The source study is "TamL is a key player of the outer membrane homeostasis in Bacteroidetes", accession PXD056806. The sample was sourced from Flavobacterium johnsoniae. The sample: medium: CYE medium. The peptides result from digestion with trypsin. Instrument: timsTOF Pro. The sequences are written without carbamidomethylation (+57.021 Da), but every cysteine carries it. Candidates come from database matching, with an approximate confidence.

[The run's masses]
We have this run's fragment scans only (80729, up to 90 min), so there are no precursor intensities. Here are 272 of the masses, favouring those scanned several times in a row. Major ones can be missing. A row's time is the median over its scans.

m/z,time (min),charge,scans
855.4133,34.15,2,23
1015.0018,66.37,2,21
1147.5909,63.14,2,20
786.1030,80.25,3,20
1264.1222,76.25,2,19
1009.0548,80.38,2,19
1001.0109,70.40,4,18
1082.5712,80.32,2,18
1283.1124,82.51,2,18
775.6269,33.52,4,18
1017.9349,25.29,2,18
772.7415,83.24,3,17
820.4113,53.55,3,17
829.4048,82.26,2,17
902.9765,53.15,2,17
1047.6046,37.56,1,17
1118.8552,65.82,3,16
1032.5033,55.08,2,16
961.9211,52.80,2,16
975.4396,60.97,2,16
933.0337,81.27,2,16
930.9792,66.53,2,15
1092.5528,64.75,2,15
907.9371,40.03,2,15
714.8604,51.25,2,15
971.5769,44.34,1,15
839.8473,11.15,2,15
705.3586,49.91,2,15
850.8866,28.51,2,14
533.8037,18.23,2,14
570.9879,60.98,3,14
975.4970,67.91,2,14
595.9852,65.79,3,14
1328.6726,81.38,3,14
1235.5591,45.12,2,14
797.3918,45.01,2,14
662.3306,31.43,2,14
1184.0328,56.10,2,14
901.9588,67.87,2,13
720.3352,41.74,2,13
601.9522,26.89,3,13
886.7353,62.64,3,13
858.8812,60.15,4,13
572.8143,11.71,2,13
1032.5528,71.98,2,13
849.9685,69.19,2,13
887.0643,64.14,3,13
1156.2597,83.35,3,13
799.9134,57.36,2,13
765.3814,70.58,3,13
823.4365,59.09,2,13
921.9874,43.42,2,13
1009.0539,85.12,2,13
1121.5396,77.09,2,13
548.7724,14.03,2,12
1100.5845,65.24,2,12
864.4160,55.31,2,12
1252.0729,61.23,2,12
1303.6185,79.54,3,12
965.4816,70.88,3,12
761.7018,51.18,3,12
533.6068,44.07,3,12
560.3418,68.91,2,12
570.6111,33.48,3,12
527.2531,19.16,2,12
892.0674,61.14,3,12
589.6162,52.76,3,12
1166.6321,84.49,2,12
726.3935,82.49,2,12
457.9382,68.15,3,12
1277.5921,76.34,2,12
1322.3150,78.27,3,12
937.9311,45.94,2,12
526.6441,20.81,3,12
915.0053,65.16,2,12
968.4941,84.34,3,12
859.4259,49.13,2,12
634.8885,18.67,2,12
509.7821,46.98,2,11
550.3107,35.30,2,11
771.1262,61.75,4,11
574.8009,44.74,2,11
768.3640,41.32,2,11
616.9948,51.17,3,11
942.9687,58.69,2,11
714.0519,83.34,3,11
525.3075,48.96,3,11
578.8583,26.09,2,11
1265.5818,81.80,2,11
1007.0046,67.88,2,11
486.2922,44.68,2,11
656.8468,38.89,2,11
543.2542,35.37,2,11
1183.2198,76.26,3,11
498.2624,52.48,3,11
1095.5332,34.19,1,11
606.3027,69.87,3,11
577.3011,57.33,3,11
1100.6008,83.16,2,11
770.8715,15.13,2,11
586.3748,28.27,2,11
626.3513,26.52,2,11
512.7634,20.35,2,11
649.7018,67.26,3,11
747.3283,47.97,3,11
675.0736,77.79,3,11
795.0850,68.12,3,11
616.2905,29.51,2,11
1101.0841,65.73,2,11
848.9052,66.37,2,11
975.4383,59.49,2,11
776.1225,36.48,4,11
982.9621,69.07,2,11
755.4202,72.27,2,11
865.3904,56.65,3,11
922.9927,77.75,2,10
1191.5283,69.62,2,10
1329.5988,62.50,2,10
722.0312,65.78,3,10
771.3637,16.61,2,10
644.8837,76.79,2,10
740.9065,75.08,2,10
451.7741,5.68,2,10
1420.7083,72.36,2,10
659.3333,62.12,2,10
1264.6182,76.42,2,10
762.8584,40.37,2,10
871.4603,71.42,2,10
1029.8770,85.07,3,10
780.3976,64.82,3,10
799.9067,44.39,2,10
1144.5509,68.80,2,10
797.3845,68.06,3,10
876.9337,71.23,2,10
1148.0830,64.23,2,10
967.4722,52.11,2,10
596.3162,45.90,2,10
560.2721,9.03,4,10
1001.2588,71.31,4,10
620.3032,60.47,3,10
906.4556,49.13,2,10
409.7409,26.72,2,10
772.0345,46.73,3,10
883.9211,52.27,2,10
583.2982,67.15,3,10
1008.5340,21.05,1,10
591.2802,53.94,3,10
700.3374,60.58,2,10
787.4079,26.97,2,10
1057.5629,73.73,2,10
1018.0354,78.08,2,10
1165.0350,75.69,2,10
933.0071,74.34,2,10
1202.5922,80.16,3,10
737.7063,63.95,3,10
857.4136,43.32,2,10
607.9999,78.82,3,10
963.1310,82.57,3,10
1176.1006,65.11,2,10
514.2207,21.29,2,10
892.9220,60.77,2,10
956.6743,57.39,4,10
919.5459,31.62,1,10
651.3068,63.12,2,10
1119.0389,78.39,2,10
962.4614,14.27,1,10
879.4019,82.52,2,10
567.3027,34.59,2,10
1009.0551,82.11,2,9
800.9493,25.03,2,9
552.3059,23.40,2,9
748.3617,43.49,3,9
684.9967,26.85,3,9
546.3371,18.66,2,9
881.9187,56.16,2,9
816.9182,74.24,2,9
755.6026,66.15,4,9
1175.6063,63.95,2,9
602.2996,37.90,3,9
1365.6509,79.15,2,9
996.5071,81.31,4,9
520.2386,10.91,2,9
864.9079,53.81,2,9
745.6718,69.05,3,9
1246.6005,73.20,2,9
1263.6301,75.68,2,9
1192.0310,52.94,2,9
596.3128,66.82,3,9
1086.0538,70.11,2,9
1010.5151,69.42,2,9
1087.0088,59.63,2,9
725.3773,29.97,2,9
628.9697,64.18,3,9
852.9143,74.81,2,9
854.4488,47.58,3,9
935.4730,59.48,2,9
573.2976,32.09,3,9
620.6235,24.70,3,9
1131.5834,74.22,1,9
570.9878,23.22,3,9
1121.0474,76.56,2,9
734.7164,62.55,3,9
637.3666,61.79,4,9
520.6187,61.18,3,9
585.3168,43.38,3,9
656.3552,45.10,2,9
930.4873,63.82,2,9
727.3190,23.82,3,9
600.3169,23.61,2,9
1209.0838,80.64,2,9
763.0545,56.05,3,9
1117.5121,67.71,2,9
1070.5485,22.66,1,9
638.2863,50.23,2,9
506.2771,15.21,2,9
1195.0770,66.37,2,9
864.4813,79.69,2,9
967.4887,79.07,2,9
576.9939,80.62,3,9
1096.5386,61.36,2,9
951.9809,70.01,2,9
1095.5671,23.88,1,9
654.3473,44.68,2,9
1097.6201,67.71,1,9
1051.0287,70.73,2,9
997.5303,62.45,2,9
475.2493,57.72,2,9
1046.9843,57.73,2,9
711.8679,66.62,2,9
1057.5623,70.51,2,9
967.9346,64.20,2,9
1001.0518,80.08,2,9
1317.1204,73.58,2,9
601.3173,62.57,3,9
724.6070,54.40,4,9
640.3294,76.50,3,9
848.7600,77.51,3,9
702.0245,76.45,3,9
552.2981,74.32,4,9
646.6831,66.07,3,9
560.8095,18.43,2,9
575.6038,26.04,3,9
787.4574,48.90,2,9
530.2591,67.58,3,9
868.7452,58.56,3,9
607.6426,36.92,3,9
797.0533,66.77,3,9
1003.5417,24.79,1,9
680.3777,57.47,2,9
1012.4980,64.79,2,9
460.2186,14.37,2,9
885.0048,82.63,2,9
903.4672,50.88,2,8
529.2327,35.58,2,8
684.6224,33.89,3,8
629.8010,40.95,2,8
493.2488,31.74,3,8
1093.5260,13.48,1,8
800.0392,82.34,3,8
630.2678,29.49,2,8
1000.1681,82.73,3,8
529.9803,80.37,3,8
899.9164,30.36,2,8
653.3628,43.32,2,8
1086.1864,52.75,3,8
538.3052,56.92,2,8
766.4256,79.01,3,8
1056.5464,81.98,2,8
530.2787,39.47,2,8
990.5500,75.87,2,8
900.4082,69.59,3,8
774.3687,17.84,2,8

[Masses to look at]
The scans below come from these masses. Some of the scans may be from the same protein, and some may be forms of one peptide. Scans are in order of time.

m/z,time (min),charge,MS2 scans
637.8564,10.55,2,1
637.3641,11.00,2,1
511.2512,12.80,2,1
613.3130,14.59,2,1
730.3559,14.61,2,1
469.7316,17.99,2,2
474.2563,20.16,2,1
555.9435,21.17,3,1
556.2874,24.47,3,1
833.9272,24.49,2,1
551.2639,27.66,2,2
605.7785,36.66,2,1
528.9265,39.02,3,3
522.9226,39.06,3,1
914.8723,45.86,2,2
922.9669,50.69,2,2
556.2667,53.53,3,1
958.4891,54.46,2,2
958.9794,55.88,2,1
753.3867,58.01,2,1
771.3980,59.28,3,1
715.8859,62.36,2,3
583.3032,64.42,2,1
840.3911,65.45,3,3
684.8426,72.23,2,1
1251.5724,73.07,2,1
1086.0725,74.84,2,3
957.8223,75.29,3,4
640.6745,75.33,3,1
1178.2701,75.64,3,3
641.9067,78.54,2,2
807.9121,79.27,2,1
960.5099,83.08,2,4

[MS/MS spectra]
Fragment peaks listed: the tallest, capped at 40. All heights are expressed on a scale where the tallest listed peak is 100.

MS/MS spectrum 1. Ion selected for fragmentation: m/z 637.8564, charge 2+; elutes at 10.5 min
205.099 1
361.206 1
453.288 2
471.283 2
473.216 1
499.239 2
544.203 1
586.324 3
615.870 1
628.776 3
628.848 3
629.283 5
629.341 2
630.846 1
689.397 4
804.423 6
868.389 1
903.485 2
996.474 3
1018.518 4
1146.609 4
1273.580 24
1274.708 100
Assignment: KKDVN[+0.9840]GAISSVR
Confidence in the match: probable, 90%
Ion assignments: {"b4-H2O": 453.288, "b5": 586.324, "prec-H2O^2": 628.848, "prec-NH3^2": 629.341, "y7": 689.397, "y8": 804.423, "y9": 903.485, "y10": 1018.518, "y11": 1146.609, "prec": 1274.708}

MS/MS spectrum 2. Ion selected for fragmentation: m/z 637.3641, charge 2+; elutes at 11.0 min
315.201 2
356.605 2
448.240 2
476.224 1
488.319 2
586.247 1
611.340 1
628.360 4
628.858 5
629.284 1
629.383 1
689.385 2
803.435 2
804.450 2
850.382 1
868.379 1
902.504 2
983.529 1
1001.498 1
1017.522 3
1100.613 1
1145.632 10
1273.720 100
Against scan 1, this peptide measures about 0.98 Da lighter. Recurring here: scan 1's y7. Shifted by that mass: that scan's y8 to 803.435, y9 to 902.504, y10 to 1017.522, y11 to 1145.632.
Assignment: KKDVNGAISSVR
Confidence in the match: probable, 90%
Ion assignments: {"prec-H2O^2": 628.360, "prec-NH3^2": 628.858, "y7": 689.385, "y8": 803.435, "y9": 902.504, "b10-NH3": 983.529, "y10": 1017.522, "y11": 1145.632, "prec": 1273.720}

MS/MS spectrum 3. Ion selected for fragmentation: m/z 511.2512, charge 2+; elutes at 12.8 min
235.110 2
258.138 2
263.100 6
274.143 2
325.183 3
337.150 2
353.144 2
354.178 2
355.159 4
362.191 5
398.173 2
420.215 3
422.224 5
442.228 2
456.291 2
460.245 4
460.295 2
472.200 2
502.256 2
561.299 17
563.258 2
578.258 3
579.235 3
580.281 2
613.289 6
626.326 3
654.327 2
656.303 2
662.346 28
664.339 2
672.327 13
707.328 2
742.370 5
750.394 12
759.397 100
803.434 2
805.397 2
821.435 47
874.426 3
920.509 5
Assignment: FDPTTANQK
Confidence in the match: secure, 99%
Ion assignments: {"a2": 235.110, "b2": 263.100, "y5": 561.299, "int PTTANQ": 613.289, "y6": 662.346, "y7-NH3": 742.370, "y7": 759.397, "y8": 874.426}
Looks chimeric with: TVASLQTSSK, charge 2, m/z 511.28; its peaks: y4 422.224, y7 750.394, y8 821.435, y9 920.509

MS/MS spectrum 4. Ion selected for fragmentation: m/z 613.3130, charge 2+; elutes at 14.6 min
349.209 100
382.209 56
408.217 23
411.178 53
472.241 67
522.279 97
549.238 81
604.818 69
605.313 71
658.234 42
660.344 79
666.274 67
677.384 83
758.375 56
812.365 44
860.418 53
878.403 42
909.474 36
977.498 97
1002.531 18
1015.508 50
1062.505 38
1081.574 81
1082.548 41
Assignment: TFYHQTVTTK
Confidence in the match: probable, 90%
Ion assignments: {"y3": 349.209, "b4": 549.238, "y6-NH3": 660.344, "y6": 677.384, "y8": 977.498, "b9-NH3": 1062.505}

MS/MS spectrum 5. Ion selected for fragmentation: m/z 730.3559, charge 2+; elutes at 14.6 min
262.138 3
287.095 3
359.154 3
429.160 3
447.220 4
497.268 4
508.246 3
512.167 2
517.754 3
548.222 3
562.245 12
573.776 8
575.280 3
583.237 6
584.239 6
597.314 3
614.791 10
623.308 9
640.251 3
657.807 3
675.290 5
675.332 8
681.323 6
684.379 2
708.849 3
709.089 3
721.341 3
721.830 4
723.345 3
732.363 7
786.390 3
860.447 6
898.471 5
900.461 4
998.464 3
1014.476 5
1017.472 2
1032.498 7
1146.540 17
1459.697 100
Assignment: VDVNGDGKIDANDK
Confidence in the match: secure, 99%
Ion assignments: {"y2": 262.138, "y3-NH3": 359.154, "y4": 447.220, "y10-NH3^2": 508.246, "y5": 562.245, "y11^2": 573.776, "b6-NH3": 583.237, "y12-NH3^2": 614.791, "y12^2": 623.308, "b7-NH3": 640.251, "y6": 675.332, "prec-H2O^2": 721.341, "y7-NH3": 786.390, "y8": 860.447, "b9": 898.471, "y10-H2O": 1014.476, "y10": 1032.498, "y11": 1146.540, "prec": 1459.697}

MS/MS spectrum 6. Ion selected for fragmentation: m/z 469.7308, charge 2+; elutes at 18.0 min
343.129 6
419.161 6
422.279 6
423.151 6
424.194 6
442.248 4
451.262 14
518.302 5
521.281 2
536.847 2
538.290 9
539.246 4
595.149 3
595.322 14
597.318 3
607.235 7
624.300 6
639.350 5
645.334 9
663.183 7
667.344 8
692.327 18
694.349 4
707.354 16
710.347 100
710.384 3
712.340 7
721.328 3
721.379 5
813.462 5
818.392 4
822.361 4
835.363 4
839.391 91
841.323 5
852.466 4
Assignment: VEDGSYLR
Confidence in the match: secure, 99%
Ion assignments: {"int DGSY": 423.151, "y3": 451.262, "y4-NH3": 521.281, "y4": 538.290, "y5": 595.322, "y6-H2O": 692.327, "y6": 710.347, "y7-NH3": 822.361, "y7": 839.391}

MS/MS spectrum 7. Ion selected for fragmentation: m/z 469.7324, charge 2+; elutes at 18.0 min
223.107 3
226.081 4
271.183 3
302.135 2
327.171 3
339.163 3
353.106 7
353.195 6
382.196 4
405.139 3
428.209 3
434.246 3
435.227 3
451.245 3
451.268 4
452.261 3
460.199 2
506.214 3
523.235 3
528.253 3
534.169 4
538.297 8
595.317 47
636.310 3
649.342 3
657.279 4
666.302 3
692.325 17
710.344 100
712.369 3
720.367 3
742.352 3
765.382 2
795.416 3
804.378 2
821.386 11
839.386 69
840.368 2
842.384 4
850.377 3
The same precursor as scan 6 and at about the same time. Recurring here: scan 6's y3, y4, y5, y6 and y7.
Assignment: VEDGSYLR
Confidence in the match: secure, 99%
Ion assignments: {"y3": 451.268, "y4": 538.297, "y5": 595.317, "y6": 710.344, "y7": 839.386}

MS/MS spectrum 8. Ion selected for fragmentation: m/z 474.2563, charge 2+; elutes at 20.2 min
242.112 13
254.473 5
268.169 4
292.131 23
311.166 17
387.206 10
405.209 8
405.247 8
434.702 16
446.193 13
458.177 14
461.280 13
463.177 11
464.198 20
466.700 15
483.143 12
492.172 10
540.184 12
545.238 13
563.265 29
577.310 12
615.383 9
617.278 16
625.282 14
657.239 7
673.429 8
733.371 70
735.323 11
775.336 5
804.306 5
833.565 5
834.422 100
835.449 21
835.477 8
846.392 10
Assignment: ITGIVSDDK
Confidence in the match: secure, 99%
Ion assignments: {"y4-H2O": 446.193, "y4": 464.198, "y5": 563.265, "y7": 733.371, "y8": 834.422}

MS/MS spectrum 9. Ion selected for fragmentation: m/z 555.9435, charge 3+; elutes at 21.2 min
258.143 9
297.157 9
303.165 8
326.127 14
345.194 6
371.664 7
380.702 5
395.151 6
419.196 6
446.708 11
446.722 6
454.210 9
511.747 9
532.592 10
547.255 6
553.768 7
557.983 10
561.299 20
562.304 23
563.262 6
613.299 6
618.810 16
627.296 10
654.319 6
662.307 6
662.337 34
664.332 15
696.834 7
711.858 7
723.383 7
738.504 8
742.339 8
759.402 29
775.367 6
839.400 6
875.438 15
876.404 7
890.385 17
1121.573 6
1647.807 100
Relative to scan 3, the neutral mass is about 644.32 Da heavier. The peaks in common include scan 3's y5, y6 and y7.
Assignment: QDVSSKFDPTTANQK
Confidence in the match: probable, 90%
Ion assignments: {"y2-NH3": 258.143, "int SSK": 303.165, "b3-NH3": 326.127, "b8^2": 454.210, "y5": 561.299, "y11^2": 618.810, "b6-H2O": 627.296, "y6": 662.337, "y13^2": 711.858, "y7": 759.402, "b7-NH3": 775.367, "b8-NH3": 890.385}

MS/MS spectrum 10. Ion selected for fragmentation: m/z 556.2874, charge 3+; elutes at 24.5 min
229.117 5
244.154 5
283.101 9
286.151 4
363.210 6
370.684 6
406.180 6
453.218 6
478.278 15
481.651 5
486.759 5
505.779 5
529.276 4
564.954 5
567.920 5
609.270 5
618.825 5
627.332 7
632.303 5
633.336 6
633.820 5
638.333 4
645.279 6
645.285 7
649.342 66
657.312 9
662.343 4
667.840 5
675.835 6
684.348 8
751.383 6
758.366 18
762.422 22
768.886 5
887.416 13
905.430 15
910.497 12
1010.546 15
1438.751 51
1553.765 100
Assignment: IDANDKTFIGNPHPK
Confidence in the match: secure, 99%
Ion assignments: {"b2": 229.117, "y3-H2O": 363.210, "b7-H2O^2": 370.684, "int GNPH": 406.180, "b8^2": 453.218, "y4": 478.278, "y9^2": 505.779, "b10-H2O^2": 529.276, "y11-NH3^2": 618.825, "y11^2": 627.332, "y6-NH3": 632.303, "y6": 649.342, "b6": 657.312, "y12-NH3^2": 675.835, "y12^2": 684.348, "b7": 758.366, "y7": 762.422, "y14-NH3^2": 768.886, "b8-H2O": 887.416, "b8": 905.430, "y9": 1010.546, "y13": 1438.751, "y14": 1553.765}

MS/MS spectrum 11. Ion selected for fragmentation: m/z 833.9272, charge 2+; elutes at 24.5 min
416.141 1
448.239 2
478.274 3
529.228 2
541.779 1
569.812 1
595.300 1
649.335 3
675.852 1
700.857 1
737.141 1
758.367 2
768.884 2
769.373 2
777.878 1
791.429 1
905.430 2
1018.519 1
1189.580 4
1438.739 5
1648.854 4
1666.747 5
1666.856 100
The same neutral mass as scan 10, in a different charge state and at about the same time. Shared peaks include scan 10's b7, b8, y4, y6 and y13.
Assignment: IDANDKTFIGNPHPK
Confidence in the match: probable, 90%
Ion assignments: {"y4": 478.274, "b5": 529.228, "y10^2": 569.812, "b11^2": 595.300, "y6": 649.335, "y12-NH3^2": 675.852, "b7": 758.367, "y14-NH3^2": 768.884, "b8": 905.430, "b9": 1018.519, "b11": 1189.580, "y13": 1438.739, "prec": 1666.856}

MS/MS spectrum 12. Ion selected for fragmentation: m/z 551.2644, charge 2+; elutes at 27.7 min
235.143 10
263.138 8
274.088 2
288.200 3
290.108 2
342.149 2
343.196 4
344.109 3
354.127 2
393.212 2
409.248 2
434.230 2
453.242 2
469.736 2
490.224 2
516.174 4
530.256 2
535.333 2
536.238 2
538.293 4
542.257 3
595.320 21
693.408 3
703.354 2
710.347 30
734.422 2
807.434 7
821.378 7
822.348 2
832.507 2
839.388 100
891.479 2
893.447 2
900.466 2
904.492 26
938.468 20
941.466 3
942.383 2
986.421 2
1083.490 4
Compared with scan 7, this peptide measures about 163.06 Da heavier. Shared peaks include scan 7's y4, y5, y6 and y7.
Assignment: YVEDGSYLR
Confidence in the match: secure, 99%
Ion assignments: {"a2": 235.143, "b2": 263.138, "y2": 288.200, "y8^2": 469.736, "y4": 538.293, "prec-H2O^2": 542.257, "y5": 595.320, "y6": 710.347, "y7-H2O": 821.378, "y7-NH3": 822.348, "y7": 839.388, "y8": 938.468}

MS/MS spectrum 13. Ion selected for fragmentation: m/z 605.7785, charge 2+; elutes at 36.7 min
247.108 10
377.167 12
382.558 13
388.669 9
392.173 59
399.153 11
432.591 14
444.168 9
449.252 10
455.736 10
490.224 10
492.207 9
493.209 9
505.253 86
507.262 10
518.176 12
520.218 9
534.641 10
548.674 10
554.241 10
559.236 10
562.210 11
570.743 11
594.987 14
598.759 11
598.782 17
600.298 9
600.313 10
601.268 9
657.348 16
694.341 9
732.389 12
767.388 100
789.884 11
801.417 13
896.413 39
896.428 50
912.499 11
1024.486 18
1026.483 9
Assignment: DAGAEYVIGCR
Confidence in the match: secure, 99%
Ion assignments: {"y3": 392.173, "b5": 444.168, "y4": 505.253, "y6": 767.388, "y7": 896.428, "y9": 1024.486}

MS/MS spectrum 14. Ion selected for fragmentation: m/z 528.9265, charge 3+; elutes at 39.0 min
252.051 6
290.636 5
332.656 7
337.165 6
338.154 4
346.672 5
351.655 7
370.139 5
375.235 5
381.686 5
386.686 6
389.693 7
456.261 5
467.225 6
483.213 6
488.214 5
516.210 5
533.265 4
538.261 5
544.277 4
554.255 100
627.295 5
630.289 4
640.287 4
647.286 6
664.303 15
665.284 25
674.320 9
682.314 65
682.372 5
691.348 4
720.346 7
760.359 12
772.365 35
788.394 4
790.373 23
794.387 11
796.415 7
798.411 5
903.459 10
Assignment: EKQDAFAIQSYER
Confidence in the match: probable, 90%
Ion assignments: {"y5-H2O^2": 332.656, "b6-NH3^2": 351.655, "b7-H2O^2": 386.686, "y6-NH3^2": 389.693, "y3": 467.225, "y4": 554.255, "y5-H2O": 664.303, "y5-NH3": 665.284, "y5": 682.314, "b7-H2O": 772.365, "b7": 790.373, "b8": 903.459}

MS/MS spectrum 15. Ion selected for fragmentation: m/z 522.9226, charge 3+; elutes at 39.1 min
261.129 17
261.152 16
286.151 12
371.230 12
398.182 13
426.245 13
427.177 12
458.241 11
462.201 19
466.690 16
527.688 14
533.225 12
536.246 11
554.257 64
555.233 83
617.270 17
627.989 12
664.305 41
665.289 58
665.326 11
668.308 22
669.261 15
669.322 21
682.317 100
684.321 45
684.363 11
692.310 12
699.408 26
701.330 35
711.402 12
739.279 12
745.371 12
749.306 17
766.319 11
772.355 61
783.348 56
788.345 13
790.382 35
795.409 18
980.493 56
Assignment: not identified

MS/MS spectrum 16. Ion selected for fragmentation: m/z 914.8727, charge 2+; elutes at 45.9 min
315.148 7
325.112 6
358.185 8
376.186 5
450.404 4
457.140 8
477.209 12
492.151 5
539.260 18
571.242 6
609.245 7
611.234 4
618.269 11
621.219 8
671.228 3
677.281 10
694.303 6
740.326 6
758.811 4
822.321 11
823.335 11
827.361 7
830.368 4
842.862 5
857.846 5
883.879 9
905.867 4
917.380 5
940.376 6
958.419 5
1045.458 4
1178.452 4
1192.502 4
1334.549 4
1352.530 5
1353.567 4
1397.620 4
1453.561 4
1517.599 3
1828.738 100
Assignment: NAGAYCFSMSSNYNSR
Confidence in the match: secure, 99%
Ion assignments: {"y3-H2O": 358.185, "b5": 477.209, "y4": 539.260, "y6": 740.326, "y14^2": 822.321, "y7": 827.361, "y15^2": 857.846, "prec-H2O^2": 905.867, "y8-H2O": 940.376, "y8": 958.419, "y9": 1045.458, "y10": 1192.502, "y11-H2O": 1334.549, "y11": 1352.530, "b13": 1453.561, "prec": 1828.738}

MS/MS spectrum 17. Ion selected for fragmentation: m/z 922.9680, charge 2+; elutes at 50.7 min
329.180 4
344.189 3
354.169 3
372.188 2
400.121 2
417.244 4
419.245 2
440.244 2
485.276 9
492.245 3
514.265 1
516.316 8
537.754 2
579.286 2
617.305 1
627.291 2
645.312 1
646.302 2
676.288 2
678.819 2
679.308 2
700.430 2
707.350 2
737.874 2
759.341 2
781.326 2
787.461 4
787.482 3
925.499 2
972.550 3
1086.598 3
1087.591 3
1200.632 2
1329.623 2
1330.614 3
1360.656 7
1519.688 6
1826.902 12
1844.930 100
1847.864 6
Assignment: TGAAAICNGGGGASAIVIER
Confidence in the match: probable, 90%
Ion assignments: {"b5": 372.188, "y3": 417.244, "b6": 485.276, "y4": 516.316, "a7": 617.305, "b7-H2O": 627.291, "b7": 645.312, "y6": 700.430, "b8": 759.341, "y7": 787.461, "y10": 972.550, "y12": 1086.598, "y13": 1200.632, "b16": 1329.623, "y14": 1360.656, "prec": 1844.930}

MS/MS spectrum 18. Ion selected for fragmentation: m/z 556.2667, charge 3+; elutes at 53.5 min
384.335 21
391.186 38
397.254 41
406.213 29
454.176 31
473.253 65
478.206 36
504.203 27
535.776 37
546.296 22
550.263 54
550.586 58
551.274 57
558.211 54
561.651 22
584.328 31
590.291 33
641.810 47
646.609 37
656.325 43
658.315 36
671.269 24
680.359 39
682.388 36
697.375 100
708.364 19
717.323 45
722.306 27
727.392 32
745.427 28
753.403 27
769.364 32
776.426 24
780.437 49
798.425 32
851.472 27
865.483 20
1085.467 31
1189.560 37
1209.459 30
Assignment: AKDYEDFTNWHLK
Confidence in the match: probable, 90%
Ion assignments: {"y3": 397.254, "y7^2": 473.253, "prec-H2O^3": 550.263, "prec-NH3^3": 550.586, "int NWHL": 551.274, "y5-NH3": 680.359, "y5": 697.375, "b6": 722.306, "y6": 798.425, "y9": 1189.560}

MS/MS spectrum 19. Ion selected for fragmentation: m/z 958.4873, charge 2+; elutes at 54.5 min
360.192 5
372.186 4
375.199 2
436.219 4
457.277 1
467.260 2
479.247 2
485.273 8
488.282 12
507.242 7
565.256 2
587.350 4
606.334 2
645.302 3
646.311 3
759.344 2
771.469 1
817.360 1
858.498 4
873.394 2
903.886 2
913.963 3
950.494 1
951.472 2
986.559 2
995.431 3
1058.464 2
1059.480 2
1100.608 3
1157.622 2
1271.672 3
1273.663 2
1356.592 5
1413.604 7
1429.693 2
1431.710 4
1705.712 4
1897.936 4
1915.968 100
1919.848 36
Against scan 17, the neutral mass is about 71.04 Da heavier. The peaks in common include scan 17's b5, b6, b7 and b8. Shifted by that mass: scan 17's y3 to 488.282 (y4 here), y4 to 587.350 (y5 here), y6 to 771.469 (y7 here), y7 to 858.498 (y8 here), y12 to 1157.622 (y13 here).
Assignment: TGAAAICNGGGGASAIVIERA
Confidence in the match: secure, 99%
Ion assignments: {"b5": 372.186, "y3": 375.199, "a6": 457.277, "b6-H2O": 467.260, "b6": 485.273, "y4": 488.282, "y5": 587.350, "b7": 645.302, "b8": 759.344, "y7": 771.469, "y8": 858.498, "b10": 873.394, "b20^2": 913.963, "y10": 986.559, "b13": 1058.464, "y12": 1100.608, "y13": 1157.622, "y14": 1271.672, "y15": 1431.710, "prec": 1915.968}

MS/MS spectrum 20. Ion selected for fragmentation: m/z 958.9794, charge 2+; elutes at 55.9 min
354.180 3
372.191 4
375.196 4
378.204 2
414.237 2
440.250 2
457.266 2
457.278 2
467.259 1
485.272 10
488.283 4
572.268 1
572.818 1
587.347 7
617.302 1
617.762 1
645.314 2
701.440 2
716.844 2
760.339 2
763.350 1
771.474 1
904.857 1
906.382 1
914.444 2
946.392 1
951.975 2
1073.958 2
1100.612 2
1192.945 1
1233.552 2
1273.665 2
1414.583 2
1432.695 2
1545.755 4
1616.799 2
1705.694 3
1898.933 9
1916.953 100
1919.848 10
Relative to scan 19, this peptide measures about 0.98 Da heavier. Recurring here: that scan's b5, b6, b7, y3, y4, y5, y7 and y12. Moved by the same mass, divided by the ion's charge: scan 19's b8 to 760.339, b20^2 to 914.444, y15 to 1432.695.
Assignment: TGAAAICN[+0.9840]GGGGASAIVIERA
Confidence in the match: secure, 98%
Ion assignments: {"b5-H2O": 354.180, "b5": 372.191, "y3": 375.196, "a6": 457.278, "b6-H2O": 467.259, "b6": 485.272, "y4": 488.283, "y5": 587.347, "b7": 645.314, "y15^2": 716.844, "b8": 760.339, "y7": 771.474, "b20^2": 914.444, "y12": 1100.612, "y15": 1432.695, "y16": 1545.755, "y17": 1616.799, "prec": 1916.953}

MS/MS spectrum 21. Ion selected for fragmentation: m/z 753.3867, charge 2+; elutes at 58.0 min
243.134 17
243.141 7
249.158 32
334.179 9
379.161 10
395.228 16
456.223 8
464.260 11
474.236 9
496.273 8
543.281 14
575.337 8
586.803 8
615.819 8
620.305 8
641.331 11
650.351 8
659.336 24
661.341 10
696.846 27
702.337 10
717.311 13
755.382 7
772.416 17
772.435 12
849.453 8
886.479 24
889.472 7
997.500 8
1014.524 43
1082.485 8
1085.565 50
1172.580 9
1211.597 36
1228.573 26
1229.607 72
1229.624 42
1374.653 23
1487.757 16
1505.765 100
Assignment: LYGSAQNLYTFTK
Confidence in the match: secure, 99%
Ion assignments: {"a2": 249.158, "b3": 334.179, "int YGSA": 379.161, "y3": 395.228, "b5-H2O": 474.236, "y4": 496.273, "y9^2": 543.281, "y10^2": 586.803, "b6": 620.305, "y5-H2O": 641.331, "y5": 659.336, "y12^2": 696.846, "b7-NH3": 717.311, "y6": 772.416, "y7": 886.479, "y8-NH3": 997.500, "y8": 1014.524, "y9": 1085.565, "y10": 1172.580, "y11-H2O": 1211.597, "y11": 1229.624, "y12-H2O": 1374.653, "prec": 1505.765}

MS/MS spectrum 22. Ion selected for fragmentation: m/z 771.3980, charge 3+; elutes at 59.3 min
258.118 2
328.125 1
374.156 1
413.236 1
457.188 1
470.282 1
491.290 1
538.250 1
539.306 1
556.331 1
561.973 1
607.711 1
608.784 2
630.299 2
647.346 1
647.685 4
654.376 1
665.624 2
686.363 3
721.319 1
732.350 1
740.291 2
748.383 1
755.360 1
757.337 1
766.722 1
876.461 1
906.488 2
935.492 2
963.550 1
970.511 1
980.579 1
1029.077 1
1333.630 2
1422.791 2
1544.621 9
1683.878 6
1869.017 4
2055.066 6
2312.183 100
Assignment: AWDAGKFDNEVVPVEVPQRR
Confidence in the match: probable, 90%
Ion assignments: {"y4-NH3": 539.306, "y4": 556.331, "y17^3": 647.346, "y11^2": 654.376, "y15^2": 906.488, "y8-NH3": 963.550, "y17^2": 970.511, "y8": 980.579, "y14": 1683.878, "y16": 1869.017, "y18": 2055.066, "prec": 2312.183}

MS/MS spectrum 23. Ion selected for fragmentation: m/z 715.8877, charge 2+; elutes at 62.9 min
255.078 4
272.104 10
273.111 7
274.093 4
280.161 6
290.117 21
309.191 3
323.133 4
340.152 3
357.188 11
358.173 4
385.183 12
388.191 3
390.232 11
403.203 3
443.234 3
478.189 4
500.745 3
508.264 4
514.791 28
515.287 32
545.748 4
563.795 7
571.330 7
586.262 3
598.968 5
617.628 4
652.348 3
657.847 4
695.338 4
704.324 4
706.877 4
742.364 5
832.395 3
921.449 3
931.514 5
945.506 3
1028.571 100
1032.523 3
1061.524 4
Assignment: GMTIPGANISVVGSK
Confidence in the match: probable, 90%
Ion assignments: {"b3-H2O": 272.104, "b3": 290.117, "b4-H2O": 385.183, "y4": 390.232, "b4": 403.203, "int MTIP": 443.234, "y11^2": 514.791, "y12^2": 571.330, "prec-H2O^2": 706.877, "b8": 742.364, "y10": 931.514, "y11": 1028.571}

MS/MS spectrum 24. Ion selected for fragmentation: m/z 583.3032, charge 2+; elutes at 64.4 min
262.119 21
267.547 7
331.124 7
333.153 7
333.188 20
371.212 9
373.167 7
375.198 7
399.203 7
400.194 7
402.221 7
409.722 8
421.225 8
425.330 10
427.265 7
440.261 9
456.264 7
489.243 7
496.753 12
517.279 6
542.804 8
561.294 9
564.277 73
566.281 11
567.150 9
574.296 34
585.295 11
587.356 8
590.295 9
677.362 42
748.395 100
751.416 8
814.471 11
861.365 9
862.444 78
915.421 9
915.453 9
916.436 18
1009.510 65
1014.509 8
Assignment: GVFNAISGSWK
Confidence in the match: secure, 99%
Ion assignments: {"int FN": 262.119, "int FNA": 333.153, "y2": 333.188, "b4-H2O": 400.194, "y3-H2O": 402.221, "b5": 489.243, "y9-NH3^2": 496.753, "y5": 564.277, "prec-H2O^2": 574.296, "b6-NH3": 585.295, "y6": 677.362, "y7": 748.395, "y8": 862.444, "y9": 1009.510}

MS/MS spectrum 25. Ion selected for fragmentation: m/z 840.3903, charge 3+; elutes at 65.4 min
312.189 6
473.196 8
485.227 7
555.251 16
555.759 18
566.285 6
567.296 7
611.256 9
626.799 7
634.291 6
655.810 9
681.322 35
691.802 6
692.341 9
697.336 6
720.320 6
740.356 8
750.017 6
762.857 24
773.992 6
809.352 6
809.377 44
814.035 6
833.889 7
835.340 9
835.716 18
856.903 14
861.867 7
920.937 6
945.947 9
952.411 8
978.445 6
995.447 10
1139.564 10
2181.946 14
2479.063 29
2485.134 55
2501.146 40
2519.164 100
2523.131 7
Assignment: QEFSHPELLGNGTNWQDEVYR
Confidence in the match: probable, 90%
Ion assignments: {"y8^2": 555.251, "y4": 566.285, "b5-H2O": 611.256, "b11^2": 626.799, "y10^2": 634.291, "y5": 681.322, "b13-NH3^2": 697.336, "b14^2": 762.857, "y6": 809.377, "y16^2": 945.947, "y7-NH3": 978.445, "y7": 995.447, "b19": 2181.946}

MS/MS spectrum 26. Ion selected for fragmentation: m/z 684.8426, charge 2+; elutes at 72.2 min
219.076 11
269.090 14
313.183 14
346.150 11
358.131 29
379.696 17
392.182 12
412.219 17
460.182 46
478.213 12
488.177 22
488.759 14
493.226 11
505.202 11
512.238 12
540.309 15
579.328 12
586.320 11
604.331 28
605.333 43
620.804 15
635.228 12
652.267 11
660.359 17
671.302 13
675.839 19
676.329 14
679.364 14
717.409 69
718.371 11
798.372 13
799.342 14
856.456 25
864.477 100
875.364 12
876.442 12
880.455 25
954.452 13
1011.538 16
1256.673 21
Assignment: DGNAFFITLNEK
Confidence in the match: probable, 90%
Ion assignments: {"b3-H2O": 269.090, "b4": 358.131, "b5-NH3": 488.177, "b5": 505.202, "y5-H2O": 586.320, "y5": 604.331, "b6": 652.267, "prec-H2O^2": 675.839, "prec-NH3^2": 676.329, "y6": 717.409, "y7": 864.477, "y8": 1011.538}

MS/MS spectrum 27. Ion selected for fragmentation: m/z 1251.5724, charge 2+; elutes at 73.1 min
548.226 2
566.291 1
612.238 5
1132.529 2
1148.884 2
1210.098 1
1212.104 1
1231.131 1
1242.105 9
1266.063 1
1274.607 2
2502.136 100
Assignment: [-17.0265]-QEFSHPELLGNGTNWQDEVYR
Confidence in the match: uncertain, 60%
Ion assignments: {"y4": 566.291, "b5": 612.238, "prec": 2502.136}

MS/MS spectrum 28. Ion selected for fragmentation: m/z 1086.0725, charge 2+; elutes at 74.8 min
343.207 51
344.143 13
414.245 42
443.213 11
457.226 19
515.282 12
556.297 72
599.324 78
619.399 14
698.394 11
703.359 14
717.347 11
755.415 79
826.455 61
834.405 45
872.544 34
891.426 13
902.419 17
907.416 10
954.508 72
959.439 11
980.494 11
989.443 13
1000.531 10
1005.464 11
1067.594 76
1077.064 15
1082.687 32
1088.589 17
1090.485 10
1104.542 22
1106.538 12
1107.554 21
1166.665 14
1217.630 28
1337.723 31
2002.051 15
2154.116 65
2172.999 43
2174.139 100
Assignment: LVDEVFMGNVIQAGVGQAPAR
Confidence in the match: secure, 99%
Ion assignments: {"y3": 343.207, "int VDE": 344.143, "y4": 414.245, "int VDEV": 443.213, "b4": 457.226, "b5": 556.297, "y6": 599.324, "y7": 698.394, "b6": 703.359, "y8": 755.415, "y9": 826.455, "b7": 834.405, "b8": 891.426, "y10": 954.508, "b9": 1005.464, "y11": 1067.594, "prec-H2O^2": 1077.064, "b10": 1104.542, "y12": 1166.665, "b11": 1217.630, "y14": 1337.723}

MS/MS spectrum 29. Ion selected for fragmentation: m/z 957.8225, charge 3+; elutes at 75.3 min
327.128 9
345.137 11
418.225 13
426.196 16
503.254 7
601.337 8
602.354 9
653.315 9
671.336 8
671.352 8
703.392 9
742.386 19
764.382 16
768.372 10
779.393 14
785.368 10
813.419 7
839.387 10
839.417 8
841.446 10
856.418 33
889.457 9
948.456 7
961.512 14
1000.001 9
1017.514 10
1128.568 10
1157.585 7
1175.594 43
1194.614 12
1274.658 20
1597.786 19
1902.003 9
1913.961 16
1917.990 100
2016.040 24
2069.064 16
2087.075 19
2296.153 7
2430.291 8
Assignment: DQTVLNNAPLQFGQAVGTGAGETALGDVK
Confidence in the match: probable, 90%
Ion assignments: {"b3-H2O": 327.128, "b3": 345.137, "y4": 418.225, "b4-H2O": 426.196, "y6": 602.354, "b6-H2O": 653.315, "b6": 671.336, "int PLQFGQ": 671.352, "y7": 703.392, "b7": 785.368, "b8-NH3": 839.387, "y18^2": 839.417, "b8": 856.418, "y9": 889.457, "y21-NH3^2": 1000.001, "y11": 1017.514, "y13-H2O": 1157.585, "y13": 1175.594, "b11": 1194.614, "y14": 1274.658, "b15": 1597.786, "y21": 2016.040, "y22-H2O": 2069.064, "y22": 2087.075}

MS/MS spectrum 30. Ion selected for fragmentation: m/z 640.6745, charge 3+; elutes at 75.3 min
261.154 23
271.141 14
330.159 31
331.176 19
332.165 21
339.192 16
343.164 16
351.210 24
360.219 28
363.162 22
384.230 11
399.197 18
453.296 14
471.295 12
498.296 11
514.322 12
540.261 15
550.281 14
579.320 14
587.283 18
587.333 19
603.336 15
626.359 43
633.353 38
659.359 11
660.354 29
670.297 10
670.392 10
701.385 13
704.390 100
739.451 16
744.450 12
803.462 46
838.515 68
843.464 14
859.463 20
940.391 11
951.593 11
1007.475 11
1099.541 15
Assignment: QAALFAGLSEEVAATTVNK
Confidence in the match: secure, 99%
Ion assignments: {"y2": 261.154, "b3": 271.141, "y3": 360.219, "b4": 384.230, "y6": 633.353, "b7": 659.359, "y7": 704.390, "y8": 803.462, "b9": 859.463, "b11-H2O": 1099.541}

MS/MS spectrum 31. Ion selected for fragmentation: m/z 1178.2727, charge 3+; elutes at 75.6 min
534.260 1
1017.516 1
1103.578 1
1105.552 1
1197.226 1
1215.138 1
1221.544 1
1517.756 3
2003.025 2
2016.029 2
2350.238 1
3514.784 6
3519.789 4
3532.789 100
Compared with scan 29, the neutral mass is about 661.35 Da heavier. Recurring here: that scan's y11 and y21. Shifted by that mass: that scan's b8 to 1517.756 (b14 here).
Assignment: TDGIFKDQTVLNNAPLQFGQAVGTGAGETALGDVK
Confidence in the match: uncertain, 60%
Ion assignments: {"b5": 534.260, "y11": 1017.516, "b10": 1105.552, "b14": 1517.756, "b18": 2003.025, "y21": 2016.029, "prec": 3532.789}

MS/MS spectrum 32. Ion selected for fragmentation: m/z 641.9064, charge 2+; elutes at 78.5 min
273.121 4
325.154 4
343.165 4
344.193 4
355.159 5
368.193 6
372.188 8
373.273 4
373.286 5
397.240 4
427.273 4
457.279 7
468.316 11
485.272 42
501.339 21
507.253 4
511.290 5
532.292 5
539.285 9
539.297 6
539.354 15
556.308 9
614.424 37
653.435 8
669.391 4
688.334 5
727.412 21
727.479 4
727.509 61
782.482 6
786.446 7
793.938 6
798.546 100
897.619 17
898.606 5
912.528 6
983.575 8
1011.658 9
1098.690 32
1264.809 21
Assignment: ALSNVAILQLLK
Confidence in the match: secure, 99%
Ion assignments: {"b4-H2O": 368.193, "int SNVA": 372.188, "y3": 373.286, "a5": 457.279, "int ILQL": 468.316, "b5": 485.272, "y4": 501.339, "b6-NH3": 539.285, "b6": 556.308, "y5": 614.424, "b7": 669.391, "y6": 727.509, "b8": 782.482, "y7": 798.546, "y8": 897.619, "y9": 1011.658, "y10": 1098.690}

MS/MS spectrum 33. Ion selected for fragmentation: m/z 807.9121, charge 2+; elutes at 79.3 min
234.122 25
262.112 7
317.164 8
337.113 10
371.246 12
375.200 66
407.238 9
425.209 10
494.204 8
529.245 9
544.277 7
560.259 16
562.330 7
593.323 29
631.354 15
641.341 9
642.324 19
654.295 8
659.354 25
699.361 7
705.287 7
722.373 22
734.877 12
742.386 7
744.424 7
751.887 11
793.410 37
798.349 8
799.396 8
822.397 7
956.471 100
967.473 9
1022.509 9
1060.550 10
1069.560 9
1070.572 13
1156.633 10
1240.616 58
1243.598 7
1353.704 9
Assignment: NFLGNIYAEADIFK
Confidence in the match: secure, 99%
Ion assignments: {"a2": 234.122, "b3": 375.200, "b5-NH3": 529.245, "y5": 593.323, "a6": 631.354, "b6-H2O": 641.341, "b6-NH3": 642.324, "b6": 659.354, "y6": 722.373, "y13-NH3^2": 742.386, "y7": 793.410, "prec-NH3^2": 799.396, "y8": 956.471, "b9": 1022.509, "y9": 1069.560, "y11": 1240.616, "y12": 1353.704}

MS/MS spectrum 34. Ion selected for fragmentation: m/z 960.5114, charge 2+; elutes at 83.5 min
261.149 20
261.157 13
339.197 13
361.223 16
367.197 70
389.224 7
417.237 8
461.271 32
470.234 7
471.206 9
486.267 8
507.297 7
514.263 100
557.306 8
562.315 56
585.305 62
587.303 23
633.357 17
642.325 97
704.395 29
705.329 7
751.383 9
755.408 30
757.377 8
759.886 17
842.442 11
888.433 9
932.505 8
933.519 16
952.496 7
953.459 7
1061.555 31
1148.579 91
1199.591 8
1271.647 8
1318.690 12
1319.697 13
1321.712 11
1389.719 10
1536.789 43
The same neutral mass as scan 30, in a different charge state, but 8 min later. Shared peaks include scan 30's y2, y6 and y7.
Assignment: QAALFAGLSEEVAATTVNK
Confidence in the match: secure, 99%
Ion assignments: {"y2": 261.157, "b4-NH3": 367.197, "y4": 461.271, "b5-NH3": 514.263, "y5": 562.315, "b6-NH3": 585.305, "y6": 633.357, "b7-NH3": 642.325, "y7": 704.395, "b8-NH3": 755.408, "y15-H2O^2": 759.886, "b9-NH3": 842.442, "y9": 932.505, "y10": 1061.555, "y11": 1148.579, "b12-NH3": 1199.591, "y13": 1318.690, "y13 iso1": 1319.697, "y14": 1389.719, "y15": 1536.789}

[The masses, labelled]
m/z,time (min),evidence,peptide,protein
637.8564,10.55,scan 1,KKDVN[+0.9840]GAISSVR,"TonB-linked outer membrane protein, SusC/RagA family (A0A1M5JH18)"
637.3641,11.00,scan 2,KKDVNGAISSVR,"TonB-linked outer membrane protein, SusC/RagA family (A0A1M5JH18)"
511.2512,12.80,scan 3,FDPTTANQK,"TonB-linked outer membrane protein, SusC/RagA family (A0A1M5JH18)"
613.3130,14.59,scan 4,TFYHQTVTTK,"a variant or close relative of Peptidase family M1, membrane alanine aminopeptidase (A5FFZ0)"
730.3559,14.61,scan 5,VDVNGDGKIDANDK,"TonB-linked outer membrane protein, SusC/RagA family (A0A1M5JH18)"
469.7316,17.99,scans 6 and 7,VEDGSYLR,"TonB-linked outer membrane protein, SusC/RagA family (A0A1M5JH18)"
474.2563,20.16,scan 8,ITGIVSDDK,"TonB-linked outer membrane protein, SusC/RagA family (A0A1M5JH18)"
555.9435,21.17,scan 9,QDVSSKFDPTTANQK,"TonB-linked outer membrane protein, SusC/RagA family (A0A1M5JH18)"
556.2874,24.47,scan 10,IDANDKTFIGNPHPK,"TonB-linked outer membrane protein, SusC/RagA family (A0A1M5JH18)"
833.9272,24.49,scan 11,IDANDKTFIGNPHPK,"TonB-linked outer membrane protein, SusC/RagA family (A0A1M5JH18)"
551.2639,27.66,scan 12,YVEDGSYLR,"TonB-linked outer membrane protein, SusC/RagA family (A0A1M5JH18)"
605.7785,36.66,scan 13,DAGAEYVIGCR,"Peptidase family M1, membrane alanine aminopeptidase (A5FFZ0)"
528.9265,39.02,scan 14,EKQDAFAIQSYER,acetyl-CoA C-acetyltransferase (A5FB08)
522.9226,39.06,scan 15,not assigned,-
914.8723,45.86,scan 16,NAGAYCFSMSSNYNSR,lysA
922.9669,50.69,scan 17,TGAAAICNGGGGASAIVIER,acetyl-CoA C-acetyltransferase (A5FB08)
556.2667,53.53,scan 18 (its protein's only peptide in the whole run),AKDYEDFTNWHLK,Metallophosphoesterase (A5FF83) (rests on one peptide)
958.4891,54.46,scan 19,TGAAAICNGGGGASAIVIERA,acetyl-CoA C-acetyltransferase (A5FB08)
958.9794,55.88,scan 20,TGAAAICN[+0.9840]GGGGASAIVIERA,acetyl-CoA C-acetyltransferase (A5FB08)
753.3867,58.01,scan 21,LYGSAQNLYTFTK,"TonB-linked outer membrane protein, SusC/RagA family (A0A1M5JH18)"
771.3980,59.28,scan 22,AWDAGKFDNEVVPVEVPQRR,acetyl-CoA C-acetyltransferase (A5FB08)
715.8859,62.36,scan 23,GMTIPGANISVVGSK,"TonB-linked outer membrane protein, SusC/RagA family (A0A1M5JH18)"
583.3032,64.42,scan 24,GVFNAISGSWK,"TonB-linked outer membrane protein, SusC/RagA family (A0A1M5JH18)"
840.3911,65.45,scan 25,QEFSHPELLGNGTNWQDEVYR,"TonB-linked outer membrane protein, SusC/RagA family (A0A1M5JH18)"
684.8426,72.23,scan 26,DGNAFFITLNEK,"Peptidase family M1, membrane alanine aminopeptidase (A5FFZ0)"
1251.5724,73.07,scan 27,[-17.0265]-QEFSHPELLGNGTNWQDEVYR (uncertain),"TonB-linked outer membrane protein, SusC/RagA family (A0A1M5JH18), if the peptide is right"
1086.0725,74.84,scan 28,LVDEVFMGNVIQAGVGQAPAR,acetyl-CoA C-acetyltransferase (A5FB08)
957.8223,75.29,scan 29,DQTVLNNAPLQFGQAVGTGAGETALGDVK,"TonB-linked outer membrane protein, SusC/RagA family (A0A1M5JH18)"
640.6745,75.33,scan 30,QAALFAGLSEEVAATTVNK,acetyl-CoA C-acetyltransferase (A5FB08)
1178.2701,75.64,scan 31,TDGIFKDQTVLNNAPLQFGQAVGTGAGETALGDVK (uncertain),"TonB-linked outer membrane protein, SusC/RagA family (A0A1M5JH18), if the peptide is right"
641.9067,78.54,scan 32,ALSNVAILQLLK,lysA
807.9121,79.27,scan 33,NFLGNIYAEADIFK,"TonB-linked outer membrane protein, SusC/RagA family (A0A1M5JH18)"
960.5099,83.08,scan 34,QAALFAGLSEEVAATTVNK,acetyl-CoA C-acetyltransferase (A5FB08)

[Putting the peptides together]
- Scans 1, 2, 3, 5, 6, 7, 8, 9, 10, 11, 12, 21, 23, 24, 25, 29 and 33: 14 peptides of TonB-linked outer membrane protein, SusC/RagA family (SAMN05444388_102529, A0A1M5JH18). These scans cover residues 33-56, 121-132, 313-333, 462-475, 611-636, 842-870, 872-894, 975-983 and 1008-1020 of its 1059 residues. Scans 27 and 31 may belong here too.
- Scans 4, 13 and 26: 3 peptides of Peptidase family M1, membrane alanine aminopeptidase (Fjoh_2867, A5FFZ0) or of its close relatives.
- Scans 14, 17, 19, 20, 22, 28, 30 and 34: 6 peptides of acetyl-CoA C-acetyltransferase (Fjoh_4612, A5FB08). These scans cover residues 48-87, 173-185, 189-208 and 372-392 of its 392 residues.
- Scans 16 and 32: 2 peptides of Diaminopimelate decarboxylase (lysA, A0A1M5PYZ0). These scans cover residues 50-61 and 352-367 of its 407 residues.